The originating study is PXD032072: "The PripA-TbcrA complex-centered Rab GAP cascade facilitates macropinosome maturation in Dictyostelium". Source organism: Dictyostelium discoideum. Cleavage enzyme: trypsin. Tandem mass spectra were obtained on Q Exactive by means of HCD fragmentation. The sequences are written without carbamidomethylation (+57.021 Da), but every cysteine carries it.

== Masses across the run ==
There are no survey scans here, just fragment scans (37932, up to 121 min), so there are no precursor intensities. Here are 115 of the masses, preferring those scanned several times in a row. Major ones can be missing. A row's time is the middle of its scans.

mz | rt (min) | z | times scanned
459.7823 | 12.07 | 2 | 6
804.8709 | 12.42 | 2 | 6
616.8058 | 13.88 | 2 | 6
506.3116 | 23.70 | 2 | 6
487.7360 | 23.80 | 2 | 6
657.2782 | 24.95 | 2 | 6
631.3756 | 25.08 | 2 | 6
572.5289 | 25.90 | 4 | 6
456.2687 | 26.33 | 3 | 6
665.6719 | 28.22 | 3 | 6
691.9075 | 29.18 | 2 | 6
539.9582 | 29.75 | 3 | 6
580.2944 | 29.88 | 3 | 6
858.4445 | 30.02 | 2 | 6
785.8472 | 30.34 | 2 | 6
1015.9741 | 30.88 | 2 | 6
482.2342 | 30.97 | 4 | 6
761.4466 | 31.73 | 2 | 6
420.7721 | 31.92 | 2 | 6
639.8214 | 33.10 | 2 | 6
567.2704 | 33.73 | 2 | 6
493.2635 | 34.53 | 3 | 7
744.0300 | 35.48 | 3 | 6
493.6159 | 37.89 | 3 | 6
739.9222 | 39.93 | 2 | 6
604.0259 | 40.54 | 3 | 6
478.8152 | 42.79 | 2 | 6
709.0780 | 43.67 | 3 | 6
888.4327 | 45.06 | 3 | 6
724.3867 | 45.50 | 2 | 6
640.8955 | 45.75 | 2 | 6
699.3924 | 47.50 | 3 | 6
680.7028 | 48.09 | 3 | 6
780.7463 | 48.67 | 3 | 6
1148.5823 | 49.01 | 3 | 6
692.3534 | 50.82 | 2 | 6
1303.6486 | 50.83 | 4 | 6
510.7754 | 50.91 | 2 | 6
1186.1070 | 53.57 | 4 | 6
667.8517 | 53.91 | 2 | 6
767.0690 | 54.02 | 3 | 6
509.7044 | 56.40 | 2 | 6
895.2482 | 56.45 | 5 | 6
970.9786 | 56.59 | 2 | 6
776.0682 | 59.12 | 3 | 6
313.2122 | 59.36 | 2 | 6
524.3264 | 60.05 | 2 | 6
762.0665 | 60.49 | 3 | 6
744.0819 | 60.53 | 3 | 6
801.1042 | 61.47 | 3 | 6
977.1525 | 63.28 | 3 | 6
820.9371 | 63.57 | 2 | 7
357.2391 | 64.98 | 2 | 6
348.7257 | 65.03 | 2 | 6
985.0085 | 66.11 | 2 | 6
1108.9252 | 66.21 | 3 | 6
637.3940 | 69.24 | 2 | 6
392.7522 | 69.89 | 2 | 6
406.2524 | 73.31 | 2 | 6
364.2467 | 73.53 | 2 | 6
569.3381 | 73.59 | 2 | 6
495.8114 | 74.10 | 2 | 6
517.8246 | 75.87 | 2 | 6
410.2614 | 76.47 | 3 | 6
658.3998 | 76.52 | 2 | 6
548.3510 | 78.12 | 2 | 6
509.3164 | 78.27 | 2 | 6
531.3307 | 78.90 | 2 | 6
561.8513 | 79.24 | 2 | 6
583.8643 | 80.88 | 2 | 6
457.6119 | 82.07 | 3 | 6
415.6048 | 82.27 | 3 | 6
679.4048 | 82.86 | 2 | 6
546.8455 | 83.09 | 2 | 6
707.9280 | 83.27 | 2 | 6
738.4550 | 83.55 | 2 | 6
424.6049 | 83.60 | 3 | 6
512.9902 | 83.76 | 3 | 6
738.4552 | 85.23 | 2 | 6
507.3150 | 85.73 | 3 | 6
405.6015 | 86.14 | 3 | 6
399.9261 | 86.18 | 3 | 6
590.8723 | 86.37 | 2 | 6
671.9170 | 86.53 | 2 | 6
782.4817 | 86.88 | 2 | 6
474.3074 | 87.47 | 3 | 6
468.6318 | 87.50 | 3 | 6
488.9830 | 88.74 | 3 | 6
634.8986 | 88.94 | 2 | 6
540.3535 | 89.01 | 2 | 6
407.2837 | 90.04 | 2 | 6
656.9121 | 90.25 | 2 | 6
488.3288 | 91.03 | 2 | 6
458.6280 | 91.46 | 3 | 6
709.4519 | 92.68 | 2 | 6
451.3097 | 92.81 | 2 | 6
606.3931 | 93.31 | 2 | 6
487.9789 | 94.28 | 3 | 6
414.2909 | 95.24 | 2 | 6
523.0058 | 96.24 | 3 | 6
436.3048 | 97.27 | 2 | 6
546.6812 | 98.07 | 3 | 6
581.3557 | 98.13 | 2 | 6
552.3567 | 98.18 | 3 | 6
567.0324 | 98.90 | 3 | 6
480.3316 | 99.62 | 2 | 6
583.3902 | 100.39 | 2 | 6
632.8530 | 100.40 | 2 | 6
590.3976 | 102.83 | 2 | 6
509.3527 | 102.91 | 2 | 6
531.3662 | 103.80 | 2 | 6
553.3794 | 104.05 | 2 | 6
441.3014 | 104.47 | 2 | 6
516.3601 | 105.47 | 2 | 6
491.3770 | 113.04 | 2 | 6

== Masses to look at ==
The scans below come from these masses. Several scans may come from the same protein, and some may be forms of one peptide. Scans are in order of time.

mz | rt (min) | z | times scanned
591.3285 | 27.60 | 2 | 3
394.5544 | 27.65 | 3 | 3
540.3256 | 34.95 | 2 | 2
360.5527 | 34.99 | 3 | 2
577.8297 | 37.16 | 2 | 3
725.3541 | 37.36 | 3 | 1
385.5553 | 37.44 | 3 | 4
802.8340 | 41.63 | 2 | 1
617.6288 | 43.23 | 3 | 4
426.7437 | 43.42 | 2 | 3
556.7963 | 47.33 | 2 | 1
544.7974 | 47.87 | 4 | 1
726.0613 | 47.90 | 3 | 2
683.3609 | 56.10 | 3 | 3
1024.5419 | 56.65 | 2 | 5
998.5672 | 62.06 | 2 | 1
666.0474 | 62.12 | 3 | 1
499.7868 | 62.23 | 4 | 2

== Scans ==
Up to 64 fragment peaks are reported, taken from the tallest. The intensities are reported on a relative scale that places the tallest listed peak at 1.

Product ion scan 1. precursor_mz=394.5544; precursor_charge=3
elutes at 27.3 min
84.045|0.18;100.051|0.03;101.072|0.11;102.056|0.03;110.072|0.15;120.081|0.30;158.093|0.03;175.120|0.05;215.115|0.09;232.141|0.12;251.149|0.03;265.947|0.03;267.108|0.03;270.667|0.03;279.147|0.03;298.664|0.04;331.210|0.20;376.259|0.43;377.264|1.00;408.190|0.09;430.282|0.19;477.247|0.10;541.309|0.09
Suggested sequence: PIHEFQVVGR
Conf.: 99%
Fragment assignments: immonium E-H2O (84.045), immonium Q (101.072), immonium E (102.056), immonium H (110.072), immonium F (120.081), y1-NH3 (158.093), y1 (175.120), y2-NH3 (215.115), y2 (232.141), y3 (331.210), y4 (430.282), b4 (477.247), y5-NH3 (541.309)

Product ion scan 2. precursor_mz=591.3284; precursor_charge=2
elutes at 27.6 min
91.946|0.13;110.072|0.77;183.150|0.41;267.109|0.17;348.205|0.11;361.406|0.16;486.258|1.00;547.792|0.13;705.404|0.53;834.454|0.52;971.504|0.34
Suggested sequence: PIHEFQVVGR
Conf.: 90%
Fragment assignments: immonium H (110.072), a2 (183.150), int HE (267.109), b3 (348.205), y8^2 (486.258), y6 (705.404), y7 (834.454), y8 (971.504)

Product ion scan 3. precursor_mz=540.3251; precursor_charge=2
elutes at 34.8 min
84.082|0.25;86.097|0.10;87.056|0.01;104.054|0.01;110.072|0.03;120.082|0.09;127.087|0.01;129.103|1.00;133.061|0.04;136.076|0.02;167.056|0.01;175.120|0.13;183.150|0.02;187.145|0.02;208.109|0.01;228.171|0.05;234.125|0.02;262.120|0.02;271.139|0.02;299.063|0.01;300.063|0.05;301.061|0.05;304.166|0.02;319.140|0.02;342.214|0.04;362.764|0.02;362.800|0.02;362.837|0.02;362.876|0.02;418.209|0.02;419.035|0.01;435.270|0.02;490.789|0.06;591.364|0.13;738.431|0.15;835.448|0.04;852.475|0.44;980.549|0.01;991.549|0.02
Suggested sequence: VKNFGVFIR
Conf.: 99%
Fragment assignments: immonium K-NH3 (84.082), immonium L/I (86.097), immonium N (87.056), immonium F (120.082), y1 (175.120), b2 (228.171), int NF-CO (234.125), int NF (262.120), int FGV (304.166), int NFG (319.140), b3 (342.214), int NFGV (418.209), y3 (435.270), y8^2 (490.789), y5 (591.364), y6 (738.431), y7-NH3 (835.448), y7 (852.475)

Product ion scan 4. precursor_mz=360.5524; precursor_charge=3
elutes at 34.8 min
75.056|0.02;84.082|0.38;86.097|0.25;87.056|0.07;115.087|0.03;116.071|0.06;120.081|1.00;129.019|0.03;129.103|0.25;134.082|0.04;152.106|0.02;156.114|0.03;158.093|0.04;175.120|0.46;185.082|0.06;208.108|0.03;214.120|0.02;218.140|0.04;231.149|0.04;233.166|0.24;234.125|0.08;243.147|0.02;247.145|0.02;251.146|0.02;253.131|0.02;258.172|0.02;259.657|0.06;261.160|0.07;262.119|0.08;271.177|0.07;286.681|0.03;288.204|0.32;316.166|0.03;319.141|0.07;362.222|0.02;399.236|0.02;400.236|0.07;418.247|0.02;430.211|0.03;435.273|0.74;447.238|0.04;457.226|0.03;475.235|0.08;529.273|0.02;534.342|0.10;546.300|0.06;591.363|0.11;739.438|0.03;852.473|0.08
The same neutral mass as scan 3, in a different charge state and at about the same time. Recurring here: that scan's y1, y3, y5 and y7.
Suggested sequence: VKNFGVFIR
Conf.: 98%
Fragment assignments: immonium K-NH3 (84.082), immonium L/I (86.097), immonium N (87.056), immonium F (120.081), y1-NH3 (158.093), y1 (175.120), y3^2 (218.140), int FI-CO (233.166), int NF-CO (234.125), int KN (243.147), int VF (247.145), int FI (261.160), int NF (262.119), y2-NH3 (271.177), y2 (288.204), int NFG (319.141), y3-NH3 (418.247), y3 (435.273), int KNFG (447.238), b5-NH3 (529.273), y4 (534.342), b5 (546.300), y5 (591.363), y7 (852.473)

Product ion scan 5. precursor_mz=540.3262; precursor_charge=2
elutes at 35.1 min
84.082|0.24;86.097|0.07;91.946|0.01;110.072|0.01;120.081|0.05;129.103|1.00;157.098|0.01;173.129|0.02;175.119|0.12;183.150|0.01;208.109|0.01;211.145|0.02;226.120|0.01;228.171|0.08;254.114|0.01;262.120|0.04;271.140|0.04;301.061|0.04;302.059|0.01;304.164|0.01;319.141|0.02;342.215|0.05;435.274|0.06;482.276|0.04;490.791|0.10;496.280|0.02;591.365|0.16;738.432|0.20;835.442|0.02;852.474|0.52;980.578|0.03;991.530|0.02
Same precursor as scan 3 and at about the same time. The peaks in common include scan 3's b2, b3, y1, y3, y5, y6, y7 and y8^2.
Suggested sequence: VKNFGVFIR
Conf.: 99%
Fragment assignments: immonium K-NH3 (84.082), immonium L/I (86.097), immonium F (120.081), int GV-CO (129.103), int GV (157.098), y1 (175.119), b2-NH3 (211.145), b2 (228.171), int NF (262.120), int FGV (304.164), int NFG (319.141), b3 (342.215), y3 (435.274), y8-NH3^2 (482.276), y8^2 (490.791), y5 (591.365), y6 (738.432), y7-NH3 (835.442), y7 (852.474), y8 (980.578)

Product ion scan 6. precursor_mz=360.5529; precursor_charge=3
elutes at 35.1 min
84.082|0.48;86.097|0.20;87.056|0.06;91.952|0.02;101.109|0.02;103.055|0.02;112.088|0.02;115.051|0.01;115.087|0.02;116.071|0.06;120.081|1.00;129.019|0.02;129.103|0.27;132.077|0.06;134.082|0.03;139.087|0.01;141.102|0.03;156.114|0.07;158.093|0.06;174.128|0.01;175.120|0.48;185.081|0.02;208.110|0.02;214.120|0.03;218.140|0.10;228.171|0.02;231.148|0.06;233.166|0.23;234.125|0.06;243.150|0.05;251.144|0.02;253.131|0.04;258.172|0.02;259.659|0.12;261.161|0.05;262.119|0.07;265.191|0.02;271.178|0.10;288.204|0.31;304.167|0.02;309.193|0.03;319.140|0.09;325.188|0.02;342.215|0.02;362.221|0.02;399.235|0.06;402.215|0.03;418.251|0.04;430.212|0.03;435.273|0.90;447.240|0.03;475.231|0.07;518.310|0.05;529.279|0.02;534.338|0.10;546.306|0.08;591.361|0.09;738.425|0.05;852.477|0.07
The same neutral mass as scan 5, in a different charge state and at about the same time. Shared peaks include scan 5's b2, b3, y1, y3, y5, y6 and y7.
Suggested sequence: VKNFGVFIR
Conf.: 98%
Fragment assignments: immonium K-NH3 (84.082), immonium L/I (86.097), immonium N (87.056), immonium K (101.109), immonium R-NH3 (112.088), immonium F (120.081), y1-NH3 (158.093), y1 (175.120), y3^2 (218.140), b2 (228.171), int FI-CO (233.166), int NF-CO (234.125), int FI (261.161), int NF (262.119), y2-NH3 (271.178), y2 (288.204), int FGV (304.167), int NFG (319.140), b3-NH3 (325.188), b3 (342.215), y3-NH3 (418.251), y3 (435.273), a5 (518.310), b5-NH3 (529.279), y4 (534.338), b5 (546.306), y5 (591.361), y6 (738.425), y7 (852.477)

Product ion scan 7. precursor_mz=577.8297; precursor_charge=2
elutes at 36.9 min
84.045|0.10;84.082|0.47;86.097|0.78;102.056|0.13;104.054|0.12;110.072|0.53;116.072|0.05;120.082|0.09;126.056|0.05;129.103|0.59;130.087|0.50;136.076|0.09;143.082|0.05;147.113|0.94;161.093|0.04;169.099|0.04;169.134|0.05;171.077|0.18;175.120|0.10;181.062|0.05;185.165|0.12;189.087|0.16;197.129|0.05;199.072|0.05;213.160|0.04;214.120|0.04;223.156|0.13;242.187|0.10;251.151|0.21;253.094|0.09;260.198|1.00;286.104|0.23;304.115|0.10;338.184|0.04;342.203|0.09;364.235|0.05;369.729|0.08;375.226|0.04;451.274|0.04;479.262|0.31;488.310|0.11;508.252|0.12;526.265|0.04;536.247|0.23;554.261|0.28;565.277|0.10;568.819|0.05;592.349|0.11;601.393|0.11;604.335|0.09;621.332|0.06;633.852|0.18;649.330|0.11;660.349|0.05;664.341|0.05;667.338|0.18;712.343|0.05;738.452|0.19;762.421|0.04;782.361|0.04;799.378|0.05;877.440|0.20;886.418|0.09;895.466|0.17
Suggested sequence: ESSIHIIDIK
Conf.: 99%
Fragment assignments: immonium E-H2O (84.045), immonium K-NH3 (84.082), immonium L/I (86.097), a1 (102.056), immonium H (110.072), y1-H2O (129.103), y1-NH3 (130.087), y1 (147.113), a2 (189.087), b2-H2O (199.072), int IH-CO (223.156), y2-H2O (242.187), int IH (251.151), y2 (260.198), b3-H2O (286.104), b3 (304.115), int SIH (338.184), int IID (342.203), int IHI (364.235), y6^2 (369.729), y3 (375.226), int HIID (479.262), y4 (488.310), a5 (526.265), b5-H2O (536.247), b5 (554.261), precursor-H2O^2 (568.819), y5 (601.393), b6-H2O (649.330), b6 (667.338), y6 (738.452), b7-H2O (762.421), b8-H2O (877.440), b8 (895.466)

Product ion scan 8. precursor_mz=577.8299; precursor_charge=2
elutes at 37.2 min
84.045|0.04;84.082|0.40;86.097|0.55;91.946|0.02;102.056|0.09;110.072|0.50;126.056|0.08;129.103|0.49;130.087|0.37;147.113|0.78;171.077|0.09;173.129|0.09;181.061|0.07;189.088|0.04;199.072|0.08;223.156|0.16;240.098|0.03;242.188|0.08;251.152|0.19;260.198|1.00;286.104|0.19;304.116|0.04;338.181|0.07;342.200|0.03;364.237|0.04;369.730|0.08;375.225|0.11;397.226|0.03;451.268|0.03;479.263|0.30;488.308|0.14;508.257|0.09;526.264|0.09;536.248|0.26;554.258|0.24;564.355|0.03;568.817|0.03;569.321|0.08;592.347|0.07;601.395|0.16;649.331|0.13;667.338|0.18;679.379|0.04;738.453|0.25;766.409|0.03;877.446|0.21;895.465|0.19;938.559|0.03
The same precursor as scan 7 and at about the same time. Shared peaks include scan 7's b8, y1, y2, y3, y4, y5, y6 and y6^2.
Suggested sequence: ESSIHIIDIK
Conf.: 99%
Fragment assignments: immonium E-H2O (84.045), immonium K-NH3 (84.082), immonium L/I (86.097), a1 (102.056), immonium H (110.072), y1-H2O (129.103), y1-NH3 (130.087), y1 (147.113), a2 (189.088), b2-H2O (199.072), int IH-CO (223.156), y2-H2O (242.188), int IH (251.152), y2 (260.198), b3-H2O (286.104), b3 (304.116), int SIH (338.181), int IHI (364.237), y6^2 (369.730), y3 (375.225), int SIHI (451.268), int HIID (479.263), y4 (488.308), a5 (526.264), b5-H2O (536.248), b5 (554.258), precursor-H2O^2 (568.817), y5 (601.395), b6-H2O (649.331), b6 (667.338), y6 (738.453), b8-H2O (877.446), b8 (895.465)

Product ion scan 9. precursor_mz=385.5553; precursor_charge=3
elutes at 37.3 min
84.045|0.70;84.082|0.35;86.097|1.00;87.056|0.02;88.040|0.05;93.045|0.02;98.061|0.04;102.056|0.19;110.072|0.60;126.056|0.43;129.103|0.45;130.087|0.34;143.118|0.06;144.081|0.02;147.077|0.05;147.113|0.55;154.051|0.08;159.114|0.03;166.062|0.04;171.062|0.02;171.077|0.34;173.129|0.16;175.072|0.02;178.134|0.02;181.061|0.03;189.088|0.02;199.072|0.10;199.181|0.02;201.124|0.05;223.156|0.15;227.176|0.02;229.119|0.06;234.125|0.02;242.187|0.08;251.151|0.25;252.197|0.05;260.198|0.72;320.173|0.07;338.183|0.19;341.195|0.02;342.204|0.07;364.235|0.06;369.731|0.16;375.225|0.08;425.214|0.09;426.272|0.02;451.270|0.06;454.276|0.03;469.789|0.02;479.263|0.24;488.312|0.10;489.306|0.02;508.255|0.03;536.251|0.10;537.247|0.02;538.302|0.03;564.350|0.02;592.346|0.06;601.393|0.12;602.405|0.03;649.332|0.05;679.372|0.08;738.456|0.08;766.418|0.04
Same neutral mass as scan 7, in a different charge state and at about the same time. Recurring here: scan 7's y1, y2, y3, y4, y5, y6 and y6^2.
Suggested sequence: ESSIHIIDIK
Conf.: 99%
Fragment assignments: immonium E-H2O (84.045), immonium K-NH3 (84.082), immonium L/I (86.097), immonium D (88.040), a1 (102.056), immonium H (110.072), y1-H2O (129.103), y1-NH3 (130.087), int SS-CO (147.077), y1 (147.113), int SI-CO (173.129), int SS (175.072), a2 (189.088), b2-H2O (199.072), int II-CO (199.181), int SI (201.124), int IH-CO (223.156), int II (227.176), int ID (229.119), y2-H2O (242.187), int IH (251.151), y2 (260.198), int SIH-H2O (320.173), int SIH (338.183), int IID (342.204), int IHI (364.235), y6^2 (369.731), y3 (375.225), int SSIH (425.214), y7^2 (426.272), int SIHI (451.270), y8^2 (469.789), int HIID (479.263), y4 (488.312), b5-H2O (536.251), y5 (601.393), b6-H2O (649.332), y6 (738.456)

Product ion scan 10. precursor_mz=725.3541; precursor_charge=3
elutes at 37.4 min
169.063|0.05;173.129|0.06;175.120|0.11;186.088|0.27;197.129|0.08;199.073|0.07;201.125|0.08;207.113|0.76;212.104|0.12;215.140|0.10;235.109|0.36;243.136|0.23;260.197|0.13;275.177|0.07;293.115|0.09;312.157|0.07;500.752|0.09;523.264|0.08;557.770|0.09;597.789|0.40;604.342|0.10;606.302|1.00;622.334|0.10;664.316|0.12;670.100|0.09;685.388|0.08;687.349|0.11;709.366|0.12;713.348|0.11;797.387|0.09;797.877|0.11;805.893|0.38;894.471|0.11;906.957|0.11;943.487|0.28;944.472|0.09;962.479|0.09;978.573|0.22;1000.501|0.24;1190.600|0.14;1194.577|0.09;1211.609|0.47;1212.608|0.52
Suggested sequence: AYESLGQVDPNGPHSVYNAR
Conf.: 99%
Fragment assignments: int SL-CO (173.129), y1 (175.120), int GQ (186.088), int SL (201.125), a2 (207.113), int PN (212.104), b2 (235.109), int YE (293.115), int VDP (312.157), y9^2 (500.752), y4 (523.264), y10^2 (557.770), y11-NH3^2 (597.789), y11^2 (606.302), y5 (622.334), y6 (709.366), y13^2 (713.348), y15-NH3^2 (797.387), y15^2 (805.893), y8 (943.487), y9 (1000.501), y11-NH3 (1194.577), y11 (1211.609), y11 13C (1212.608)

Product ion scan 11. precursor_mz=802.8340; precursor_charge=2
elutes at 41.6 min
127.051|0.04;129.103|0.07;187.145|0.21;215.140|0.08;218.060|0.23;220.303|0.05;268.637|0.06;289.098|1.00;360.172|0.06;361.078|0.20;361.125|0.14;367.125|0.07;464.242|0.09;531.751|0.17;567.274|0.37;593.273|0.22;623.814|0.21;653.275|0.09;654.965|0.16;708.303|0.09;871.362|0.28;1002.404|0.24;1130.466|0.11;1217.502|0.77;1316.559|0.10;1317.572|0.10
Suggested sequence: CGAVSQMYDEMASR
Conf.: 99%
Fragment assignments: b2 (218.060), b3 (289.098), y5 (593.273), y6 (708.303), y7 (871.362), y8 (1002.404), y9 (1130.466), y10 (1217.502), y11 (1316.559), y11 13C (1317.572)

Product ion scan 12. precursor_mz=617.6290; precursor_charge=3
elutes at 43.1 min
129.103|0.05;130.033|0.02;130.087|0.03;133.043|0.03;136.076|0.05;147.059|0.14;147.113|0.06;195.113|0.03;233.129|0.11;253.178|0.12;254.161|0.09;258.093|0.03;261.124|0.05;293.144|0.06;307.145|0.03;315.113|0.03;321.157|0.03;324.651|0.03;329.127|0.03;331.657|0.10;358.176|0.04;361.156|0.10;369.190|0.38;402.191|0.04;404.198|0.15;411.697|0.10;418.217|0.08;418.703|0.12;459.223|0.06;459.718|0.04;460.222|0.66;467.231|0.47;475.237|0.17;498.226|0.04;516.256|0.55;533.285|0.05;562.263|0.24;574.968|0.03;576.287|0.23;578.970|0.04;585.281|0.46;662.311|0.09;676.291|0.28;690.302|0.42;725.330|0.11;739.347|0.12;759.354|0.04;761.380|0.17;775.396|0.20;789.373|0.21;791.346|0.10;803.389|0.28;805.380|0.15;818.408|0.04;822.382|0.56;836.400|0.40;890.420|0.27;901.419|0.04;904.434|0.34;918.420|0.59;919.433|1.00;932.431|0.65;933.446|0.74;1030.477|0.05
Suggested sequence: VVNFLNMDEINQGDDK
Conf.: 35%
Fragment assignments: y1-H2O (129.103), y1-NH3 (130.087), y1 (147.113), y8^2 (459.718), y6 (676.291), y7 (789.373), y8 (918.420), b8 (933.446)

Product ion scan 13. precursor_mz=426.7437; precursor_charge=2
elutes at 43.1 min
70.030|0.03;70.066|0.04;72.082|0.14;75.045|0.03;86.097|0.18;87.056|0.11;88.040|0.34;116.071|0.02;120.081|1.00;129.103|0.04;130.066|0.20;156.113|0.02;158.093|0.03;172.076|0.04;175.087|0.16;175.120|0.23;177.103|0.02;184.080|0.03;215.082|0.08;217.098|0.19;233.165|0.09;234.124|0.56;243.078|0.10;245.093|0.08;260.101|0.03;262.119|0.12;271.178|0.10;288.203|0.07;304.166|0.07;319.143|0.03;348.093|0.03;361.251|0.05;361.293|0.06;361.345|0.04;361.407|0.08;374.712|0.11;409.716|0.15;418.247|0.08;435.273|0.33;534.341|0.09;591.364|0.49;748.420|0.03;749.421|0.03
Against scan 4, this peptide measures about 227.16 Da lighter. Recurring here: scan 4's y1, y2, y3, y4 and y5. Moved by the same mass: scan 4's b5 to 319.143 (b3 here).
Suggested sequence: NFGVFIR
Conf.: 99%
Fragment assignments: immonium V (72.082), immonium L/I (86.097), a1 (87.056), immonium F (120.081), y1-NH3 (158.093), y1 (175.120), a2 (234.124), b2-NH3 (245.093), b2 (262.119), y2-NH3 (271.178), y2 (288.203), int FGV (304.166), b3 (319.143), y3-NH3 (418.247), y3 (435.273), y4 (534.341), y5 (591.364)

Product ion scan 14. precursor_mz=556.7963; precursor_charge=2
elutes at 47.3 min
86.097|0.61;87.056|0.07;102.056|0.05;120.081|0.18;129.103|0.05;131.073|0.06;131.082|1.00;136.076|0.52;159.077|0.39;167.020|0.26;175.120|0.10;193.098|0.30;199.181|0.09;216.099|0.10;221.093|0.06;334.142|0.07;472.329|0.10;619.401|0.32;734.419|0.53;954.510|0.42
Suggested sequence: SAGYDFAIIR
Conf.: 99%
Fragment assignments: immonium L/I (86.097), immonium F (120.081), a2 (131.082), immonium Y (136.076), b2 (159.077), y1 (175.120), int GY-CO (193.098), b3 (216.099), int GY (221.093), int DFA (334.142), y4 (472.329), y5 (619.401), y6 (734.419), y8 (954.510)

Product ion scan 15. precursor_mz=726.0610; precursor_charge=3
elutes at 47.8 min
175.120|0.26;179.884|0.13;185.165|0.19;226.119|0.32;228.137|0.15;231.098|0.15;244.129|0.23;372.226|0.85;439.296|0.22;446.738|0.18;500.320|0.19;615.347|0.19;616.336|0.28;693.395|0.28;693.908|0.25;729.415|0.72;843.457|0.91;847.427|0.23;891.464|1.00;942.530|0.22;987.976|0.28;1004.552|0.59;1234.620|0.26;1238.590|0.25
Suggested sequence: KSTGEILNVTEIFEDKPQK
Conf.: 99%
Fragment assignments: int PQ (226.119), int LN (228.137), int TE (231.098), int DK (244.129), y3 (372.226), y4 (500.320), y5 (615.347), b6 (616.336), b7 (729.415), b8 (843.457), y7 (891.464), b9 (942.530), y8 (1004.552), y10 (1234.620)

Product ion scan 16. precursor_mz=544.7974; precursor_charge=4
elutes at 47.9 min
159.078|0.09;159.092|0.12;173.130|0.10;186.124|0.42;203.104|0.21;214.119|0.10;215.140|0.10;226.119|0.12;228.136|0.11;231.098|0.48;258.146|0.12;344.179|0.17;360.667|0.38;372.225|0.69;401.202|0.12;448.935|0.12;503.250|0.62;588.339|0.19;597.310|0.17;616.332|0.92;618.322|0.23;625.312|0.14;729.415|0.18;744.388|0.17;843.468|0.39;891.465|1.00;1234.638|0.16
Same neutral mass as scan 15, at another charge and at about the same time. The peaks in common include scan 15's b6, b7, b8, y3, y7 and y10.
Suggested sequence: KSTGEILNVTEIFEDKPQK
Conf.: 99%
Fragment assignments: int TG (159.078), b3^2 (159.092), int NV-CO (186.124), int TE-CO (203.104), int NV (214.119), int PQ (226.119), int LN (228.136), int TE (231.098), y2-NH3 (258.146), y3 (372.225), int TGEI (401.202), b5 (503.250), a6 (588.339), b6 (616.332), b7 (729.415), y6 (744.388), b8 (843.468), y7 (891.465), y10 (1234.638)

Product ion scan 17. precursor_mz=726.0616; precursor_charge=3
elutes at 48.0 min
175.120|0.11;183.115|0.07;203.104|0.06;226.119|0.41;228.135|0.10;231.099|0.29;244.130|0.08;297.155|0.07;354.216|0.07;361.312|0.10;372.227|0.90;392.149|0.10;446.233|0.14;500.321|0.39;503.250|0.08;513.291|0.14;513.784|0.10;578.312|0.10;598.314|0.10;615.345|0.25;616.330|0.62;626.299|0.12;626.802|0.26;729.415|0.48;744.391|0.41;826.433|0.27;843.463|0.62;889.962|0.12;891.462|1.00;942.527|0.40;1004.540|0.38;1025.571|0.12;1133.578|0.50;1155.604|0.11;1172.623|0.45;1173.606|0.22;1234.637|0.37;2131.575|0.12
The same precursor as scan 15 and at about the same time. Recurring here: that scan's b8, b9, y3, y4, y5, y7, y8 and y10.
Suggested sequence: KSTGEILNVTEIFEDKPQK
Conf.: 99%
Fragment assignments: int TE-CO (203.104), int PQ (226.119), int LN (228.135), int TE (231.099), int DK (244.130), y3-H2O (354.216), y3 (372.227), int FED (392.149), y7^2 (446.233), y4 (500.321), b5 (503.250), b10-H2O^2 (513.291), b10-NH3^2 (513.784), b6-H2O (598.314), y5 (615.345), b6 (616.330), b7 (729.415), y6 (744.391), b8-NH3 (826.433), b8 (843.463), y7 (891.462), b9 (942.527), y8 (1004.540), b10-H2O (1025.571), y9 (1133.578), b11-NH3 (1155.604), b11 (1172.623), y10 (1234.637)

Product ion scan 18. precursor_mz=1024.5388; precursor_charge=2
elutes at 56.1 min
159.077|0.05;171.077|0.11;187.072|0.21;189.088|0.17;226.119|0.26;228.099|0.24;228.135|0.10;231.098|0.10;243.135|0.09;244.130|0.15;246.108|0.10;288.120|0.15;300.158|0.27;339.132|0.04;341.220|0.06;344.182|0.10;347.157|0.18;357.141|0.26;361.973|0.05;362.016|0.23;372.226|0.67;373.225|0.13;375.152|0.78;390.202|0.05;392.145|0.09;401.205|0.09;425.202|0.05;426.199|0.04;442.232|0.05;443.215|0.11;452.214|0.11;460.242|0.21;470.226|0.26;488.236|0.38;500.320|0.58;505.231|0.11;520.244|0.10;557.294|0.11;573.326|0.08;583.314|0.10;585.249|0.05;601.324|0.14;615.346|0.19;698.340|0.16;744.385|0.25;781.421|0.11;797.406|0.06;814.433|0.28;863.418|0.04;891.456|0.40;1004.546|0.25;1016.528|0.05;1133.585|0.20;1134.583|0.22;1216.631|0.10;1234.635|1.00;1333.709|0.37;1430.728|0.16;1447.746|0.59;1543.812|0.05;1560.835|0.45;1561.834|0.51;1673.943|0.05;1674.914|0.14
Compared with scan 16, the neutral mass is about 128.10 Da lighter. Shared peaks include scan 16's y3, y6, y7 and y10. Moved by the same mass: that scan's b5 to 375.152 (b4 here), b6 to 488.236 (b5 here), b7 to 601.324 (b6 here).
Suggested sequence: STGEILNVTEIFEDKPQK
Conf.: 99%
Fragment assignments: int TG (159.077), b2-H2O (171.077), int GE (187.072), b2 (189.088), int PQ (226.119), b3-H2O (228.099), int LN (228.135), int TE (231.098), int EI (243.135), int DK (244.130), b3 (246.108), int TGE (288.120), int GEI (300.158), int ILN (341.220), int TEI (344.182), a4 (347.157), b4-H2O (357.141), y3 (372.226), b4 (375.152), int EIF (390.202), int FED (392.145), int TGEI (401.205), a5 (460.242), b5-H2O (470.226), b5 (488.236), y4 (500.320), int IFED (505.231), int FEDK (520.244), a6 (573.326), b6-H2O (583.314), b6 (601.324), y5 (615.346), b7-NH3 (698.340), y6 (744.385), b8-NH3 (797.406), b8 (814.433), y7 (891.456), y8 (1004.546), y9 (1133.585), y9 13C (1134.583), y10-H2O (1216.631), y10 (1234.635), y11 (1333.709), y12-NH3 (1430.728), y12 (1447.746), y13-NH3 (1543.812), y13 (1560.835), y13 13C (1561.834)

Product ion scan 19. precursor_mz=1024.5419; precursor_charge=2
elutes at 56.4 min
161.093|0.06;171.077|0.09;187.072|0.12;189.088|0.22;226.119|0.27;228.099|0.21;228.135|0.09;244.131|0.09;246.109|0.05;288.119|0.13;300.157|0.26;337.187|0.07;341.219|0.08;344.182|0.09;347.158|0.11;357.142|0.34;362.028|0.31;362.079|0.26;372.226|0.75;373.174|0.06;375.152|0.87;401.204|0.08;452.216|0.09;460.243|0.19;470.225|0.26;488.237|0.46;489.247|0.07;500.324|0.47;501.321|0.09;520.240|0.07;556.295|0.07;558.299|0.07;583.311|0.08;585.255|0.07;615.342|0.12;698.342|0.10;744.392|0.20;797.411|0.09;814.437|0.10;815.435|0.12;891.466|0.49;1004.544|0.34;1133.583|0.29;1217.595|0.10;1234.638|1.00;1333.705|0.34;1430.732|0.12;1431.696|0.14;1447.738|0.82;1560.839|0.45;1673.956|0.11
Same precursor as scan 18 and at about the same time. The peaks in common include that scan's y6, y7, y8, y9, y10, y11, y12 and y13.
Suggested sequence: STGEILNVTEIFEDKPQK
Conf.: 99%
Fragment assignments: a2 (161.093), b2-H2O (171.077), int GE (187.072), b2 (189.088), int PQ (226.119), b3-H2O (228.099), int LN (228.135), int DK (244.131), b3 (246.109), int TGE (288.119), int GEI (300.157), int ILN (341.219), int TEI (344.182), a4 (347.158), b4-H2O (357.142), y3 (372.226), int EDK (373.174), b4 (375.152), int TGEI (401.204), a5 (460.243), b5-H2O (470.225), b5 (488.237), y4 (500.324), int FEDK (520.240), y9-H2O^2 (558.299), b6-H2O (583.311), y5 (615.342), b7-NH3 (698.342), y6 (744.392), b8-NH3 (797.411), b8 (814.437), y7 (891.466), y8 (1004.544), y9 (1133.583), y10-NH3 (1217.595), y10 (1234.638), y11 (1333.705), y12-NH3 (1430.732), y12 (1447.738), y13 (1560.839)

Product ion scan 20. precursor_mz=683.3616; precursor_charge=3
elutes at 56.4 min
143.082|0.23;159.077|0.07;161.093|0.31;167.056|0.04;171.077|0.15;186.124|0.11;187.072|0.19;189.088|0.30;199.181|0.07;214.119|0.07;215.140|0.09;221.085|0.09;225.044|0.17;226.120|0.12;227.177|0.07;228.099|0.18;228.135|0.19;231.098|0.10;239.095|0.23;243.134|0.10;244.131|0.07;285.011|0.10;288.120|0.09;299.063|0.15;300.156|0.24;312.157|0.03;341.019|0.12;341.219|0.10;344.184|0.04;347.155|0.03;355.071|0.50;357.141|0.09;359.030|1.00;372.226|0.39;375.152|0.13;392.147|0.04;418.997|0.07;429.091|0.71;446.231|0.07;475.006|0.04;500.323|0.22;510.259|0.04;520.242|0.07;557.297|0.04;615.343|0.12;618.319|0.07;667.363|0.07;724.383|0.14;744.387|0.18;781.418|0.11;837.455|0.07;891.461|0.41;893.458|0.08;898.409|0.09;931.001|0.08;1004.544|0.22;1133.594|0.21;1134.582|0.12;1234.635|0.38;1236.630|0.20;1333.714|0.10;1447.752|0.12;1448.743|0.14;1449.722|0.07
Same neutral mass as scan 18, in a different charge state and at about the same time. Shared peaks include scan 18's y5, y6, y7, y8, y9, y10, y11 and y12.
Suggested sequence: STGEILNVTEIFEDKPQK
Conf.: 99%
Fragment assignments: a2 (161.093), b2-H2O (171.077), b2 (189.088), b3-H2O (228.099), int TGE (288.120), int GEI (300.156), int ILN (341.219), int TEI (344.184), a4 (347.155), b4-H2O (357.141), y3 (372.226), b4 (375.152), int FED (392.147), y7^2 (446.231), y4 (500.323), int FEDK (520.242), y5 (615.343), y11^2 (667.363), y12^2 (724.383), y6 (744.387), y14^2 (837.455), y7 (891.461), y15-NH3^2 (893.458), y8 (1004.544), y9 (1133.594), y10 (1234.635), y11 (1333.714), y12 (1447.752), y12 13C (1448.743)

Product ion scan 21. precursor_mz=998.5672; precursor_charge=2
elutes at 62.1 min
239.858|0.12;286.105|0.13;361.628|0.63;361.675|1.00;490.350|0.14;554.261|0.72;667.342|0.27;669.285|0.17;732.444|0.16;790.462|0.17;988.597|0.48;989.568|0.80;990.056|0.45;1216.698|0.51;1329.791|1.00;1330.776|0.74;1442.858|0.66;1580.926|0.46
Against scan 8, this peptide measures about 841.47 Da heavier. The peaks in common include scan 8's b5 and b6. Shifted by that mass, divided by the ion's charge: scan 8's y1 to 988.597 (y9 here), y3 to 1216.698 (y11 here), y4 to 1329.791 (y12 here), y5 to 1442.858 (y13 here), y6^2 to 790.462 (y14^2 here).
Suggested sequence: ESSIHIIDIKEIAASLTR
Conf.: 90%
Fragment assignments: b3-H2O (286.105), b5 (554.261), b6 (667.342), y14^2 (790.462), y9 (988.597), precursor-H2O^2 (989.568), precursor-NH3^2 (990.056), y11 (1216.698), y12 (1329.791), y13 (1442.858)

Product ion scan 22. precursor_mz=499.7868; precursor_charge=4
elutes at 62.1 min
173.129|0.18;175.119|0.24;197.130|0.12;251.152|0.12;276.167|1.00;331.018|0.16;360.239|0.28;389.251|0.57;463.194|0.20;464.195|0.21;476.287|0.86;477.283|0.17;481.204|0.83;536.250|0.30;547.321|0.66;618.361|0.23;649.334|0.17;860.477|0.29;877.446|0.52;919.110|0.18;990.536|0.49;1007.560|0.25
Suggested sequence: ESSIHIIDIKEIAASLTR
Conf.: 90%
Fragment assignments: y1 (175.119), int IH (251.152), y2 (276.167), y3 (389.251), y4 (476.287), b5-H2O (536.250), y5 (547.321), y6 (618.361), b6-H2O (649.334), y8 (860.477), b8-H2O (877.446), b9-H2O (990.536)

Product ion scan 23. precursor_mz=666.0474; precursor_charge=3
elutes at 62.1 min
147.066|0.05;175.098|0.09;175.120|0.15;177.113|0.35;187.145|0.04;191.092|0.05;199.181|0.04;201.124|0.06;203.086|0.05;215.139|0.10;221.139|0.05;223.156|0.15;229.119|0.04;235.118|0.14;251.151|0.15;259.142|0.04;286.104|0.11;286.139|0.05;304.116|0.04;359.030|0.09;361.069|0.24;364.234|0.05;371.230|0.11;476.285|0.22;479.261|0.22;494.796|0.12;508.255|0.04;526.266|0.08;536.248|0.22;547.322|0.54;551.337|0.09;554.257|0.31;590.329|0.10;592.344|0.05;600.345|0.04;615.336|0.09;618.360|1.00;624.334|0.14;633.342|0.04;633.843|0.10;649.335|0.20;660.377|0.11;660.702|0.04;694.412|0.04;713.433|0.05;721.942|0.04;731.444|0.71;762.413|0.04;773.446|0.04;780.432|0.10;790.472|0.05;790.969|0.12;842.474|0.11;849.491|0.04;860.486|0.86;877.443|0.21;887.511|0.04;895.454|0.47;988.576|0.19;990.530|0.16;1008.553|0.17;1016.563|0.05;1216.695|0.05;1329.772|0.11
The same neutral mass as scan 21, at another charge and at about the same time. The peaks in common include scan 21's b5, y9, y11, y12 and y14^2.
Suggested sequence: ESSIHIIDIKEIAASLTR
Conf.: 99%
Fragment assignments: y1 (175.120), int LT-CO (187.145), int SI (201.124), int LT (215.139), int IH-CO (223.156), int ID (229.119), int IH (251.151), y2-NH3 (259.142), b3-H2O (286.104), b3 (304.116), int IHI (364.234), int IKE (371.230), y4 (476.285), int HIID (479.261), y9^2 (494.796), a5 (526.266), b5-H2O (536.248), y5 (547.322), y10^2 (551.337), b5 (554.257), y6-H2O (600.345), y6 (618.360), b11-H2O^2 (624.334), b11^2 (633.342), b6-H2O (649.335), y7-H2O (713.433), y13^2 (721.942), y7 (731.444), b7-H2O (762.413), b7 (780.432), y14^2 (790.472), y8-H2O (842.474), y8 (860.486), b8-H2O (877.443), b8 (895.454), y9 (988.576), b9-H2O (990.530), y11 (1216.695), y12 (1329.772)

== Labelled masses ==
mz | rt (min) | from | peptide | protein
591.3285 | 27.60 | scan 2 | PIHEFQVVGR | rpl18a
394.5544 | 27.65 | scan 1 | PIHEFQVVGR | rpl18a
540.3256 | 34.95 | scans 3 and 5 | VKNFGVFIR | rpl18a
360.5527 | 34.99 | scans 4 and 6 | VKNFGVFIR | rpl18a
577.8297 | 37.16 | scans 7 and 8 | ESSIHIIDIK | rpl18a
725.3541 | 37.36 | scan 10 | AYESLGQVDPNGPHSVYNAR | DDB_G0274181
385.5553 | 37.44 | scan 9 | ESSIHIIDIK | rpl18a
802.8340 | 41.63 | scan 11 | CGAVSQMYDEMASR | rpl18a
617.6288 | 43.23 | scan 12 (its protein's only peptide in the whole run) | VVNFLNMDEINQGDDK (only a guess) | abcC5, if the peptide is right (rests on one peptide)
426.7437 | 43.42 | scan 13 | NFGVFIR | rpl18a
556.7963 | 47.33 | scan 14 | SAGYDFAIIR | DDB_G0274181
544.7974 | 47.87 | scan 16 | KSTGEILNVTEIFEDKPQK | rpl18a
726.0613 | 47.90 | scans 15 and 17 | KSTGEILNVTEIFEDKPQK | rpl18a
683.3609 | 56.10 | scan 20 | STGEILNVTEIFEDKPQK | rpl18a
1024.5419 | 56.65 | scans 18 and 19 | STGEILNVTEIFEDKPQK | rpl18a
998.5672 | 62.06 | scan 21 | ESSIHIIDIKEIAASLTR | rpl18a
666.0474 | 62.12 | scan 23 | ESSIHIIDIKEIAASLTR | rpl18a
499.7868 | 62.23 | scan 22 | ESSIHIIDIKEIAASLTR | rpl18a

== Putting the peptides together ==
- Scans 1, 2, 3, 4, 5, 6, 7, 8, 9, 11, 13, 15, 16, 17, 18, 19, 20, 21, 22 and 23: 8 peptides of Large ribosomal subunit protein eL20 (rpl18a, Q54MK8). These scans cover residues 2-11, 52-79, 99-112 and 117-134 of its 171 residues.
- Scans 10 and 14: 2 peptides of Probable GH family 25 lysozyme 2 (DDB_G0274181, Q86KC1). These scans cover residues 39-68 of its 212 residues.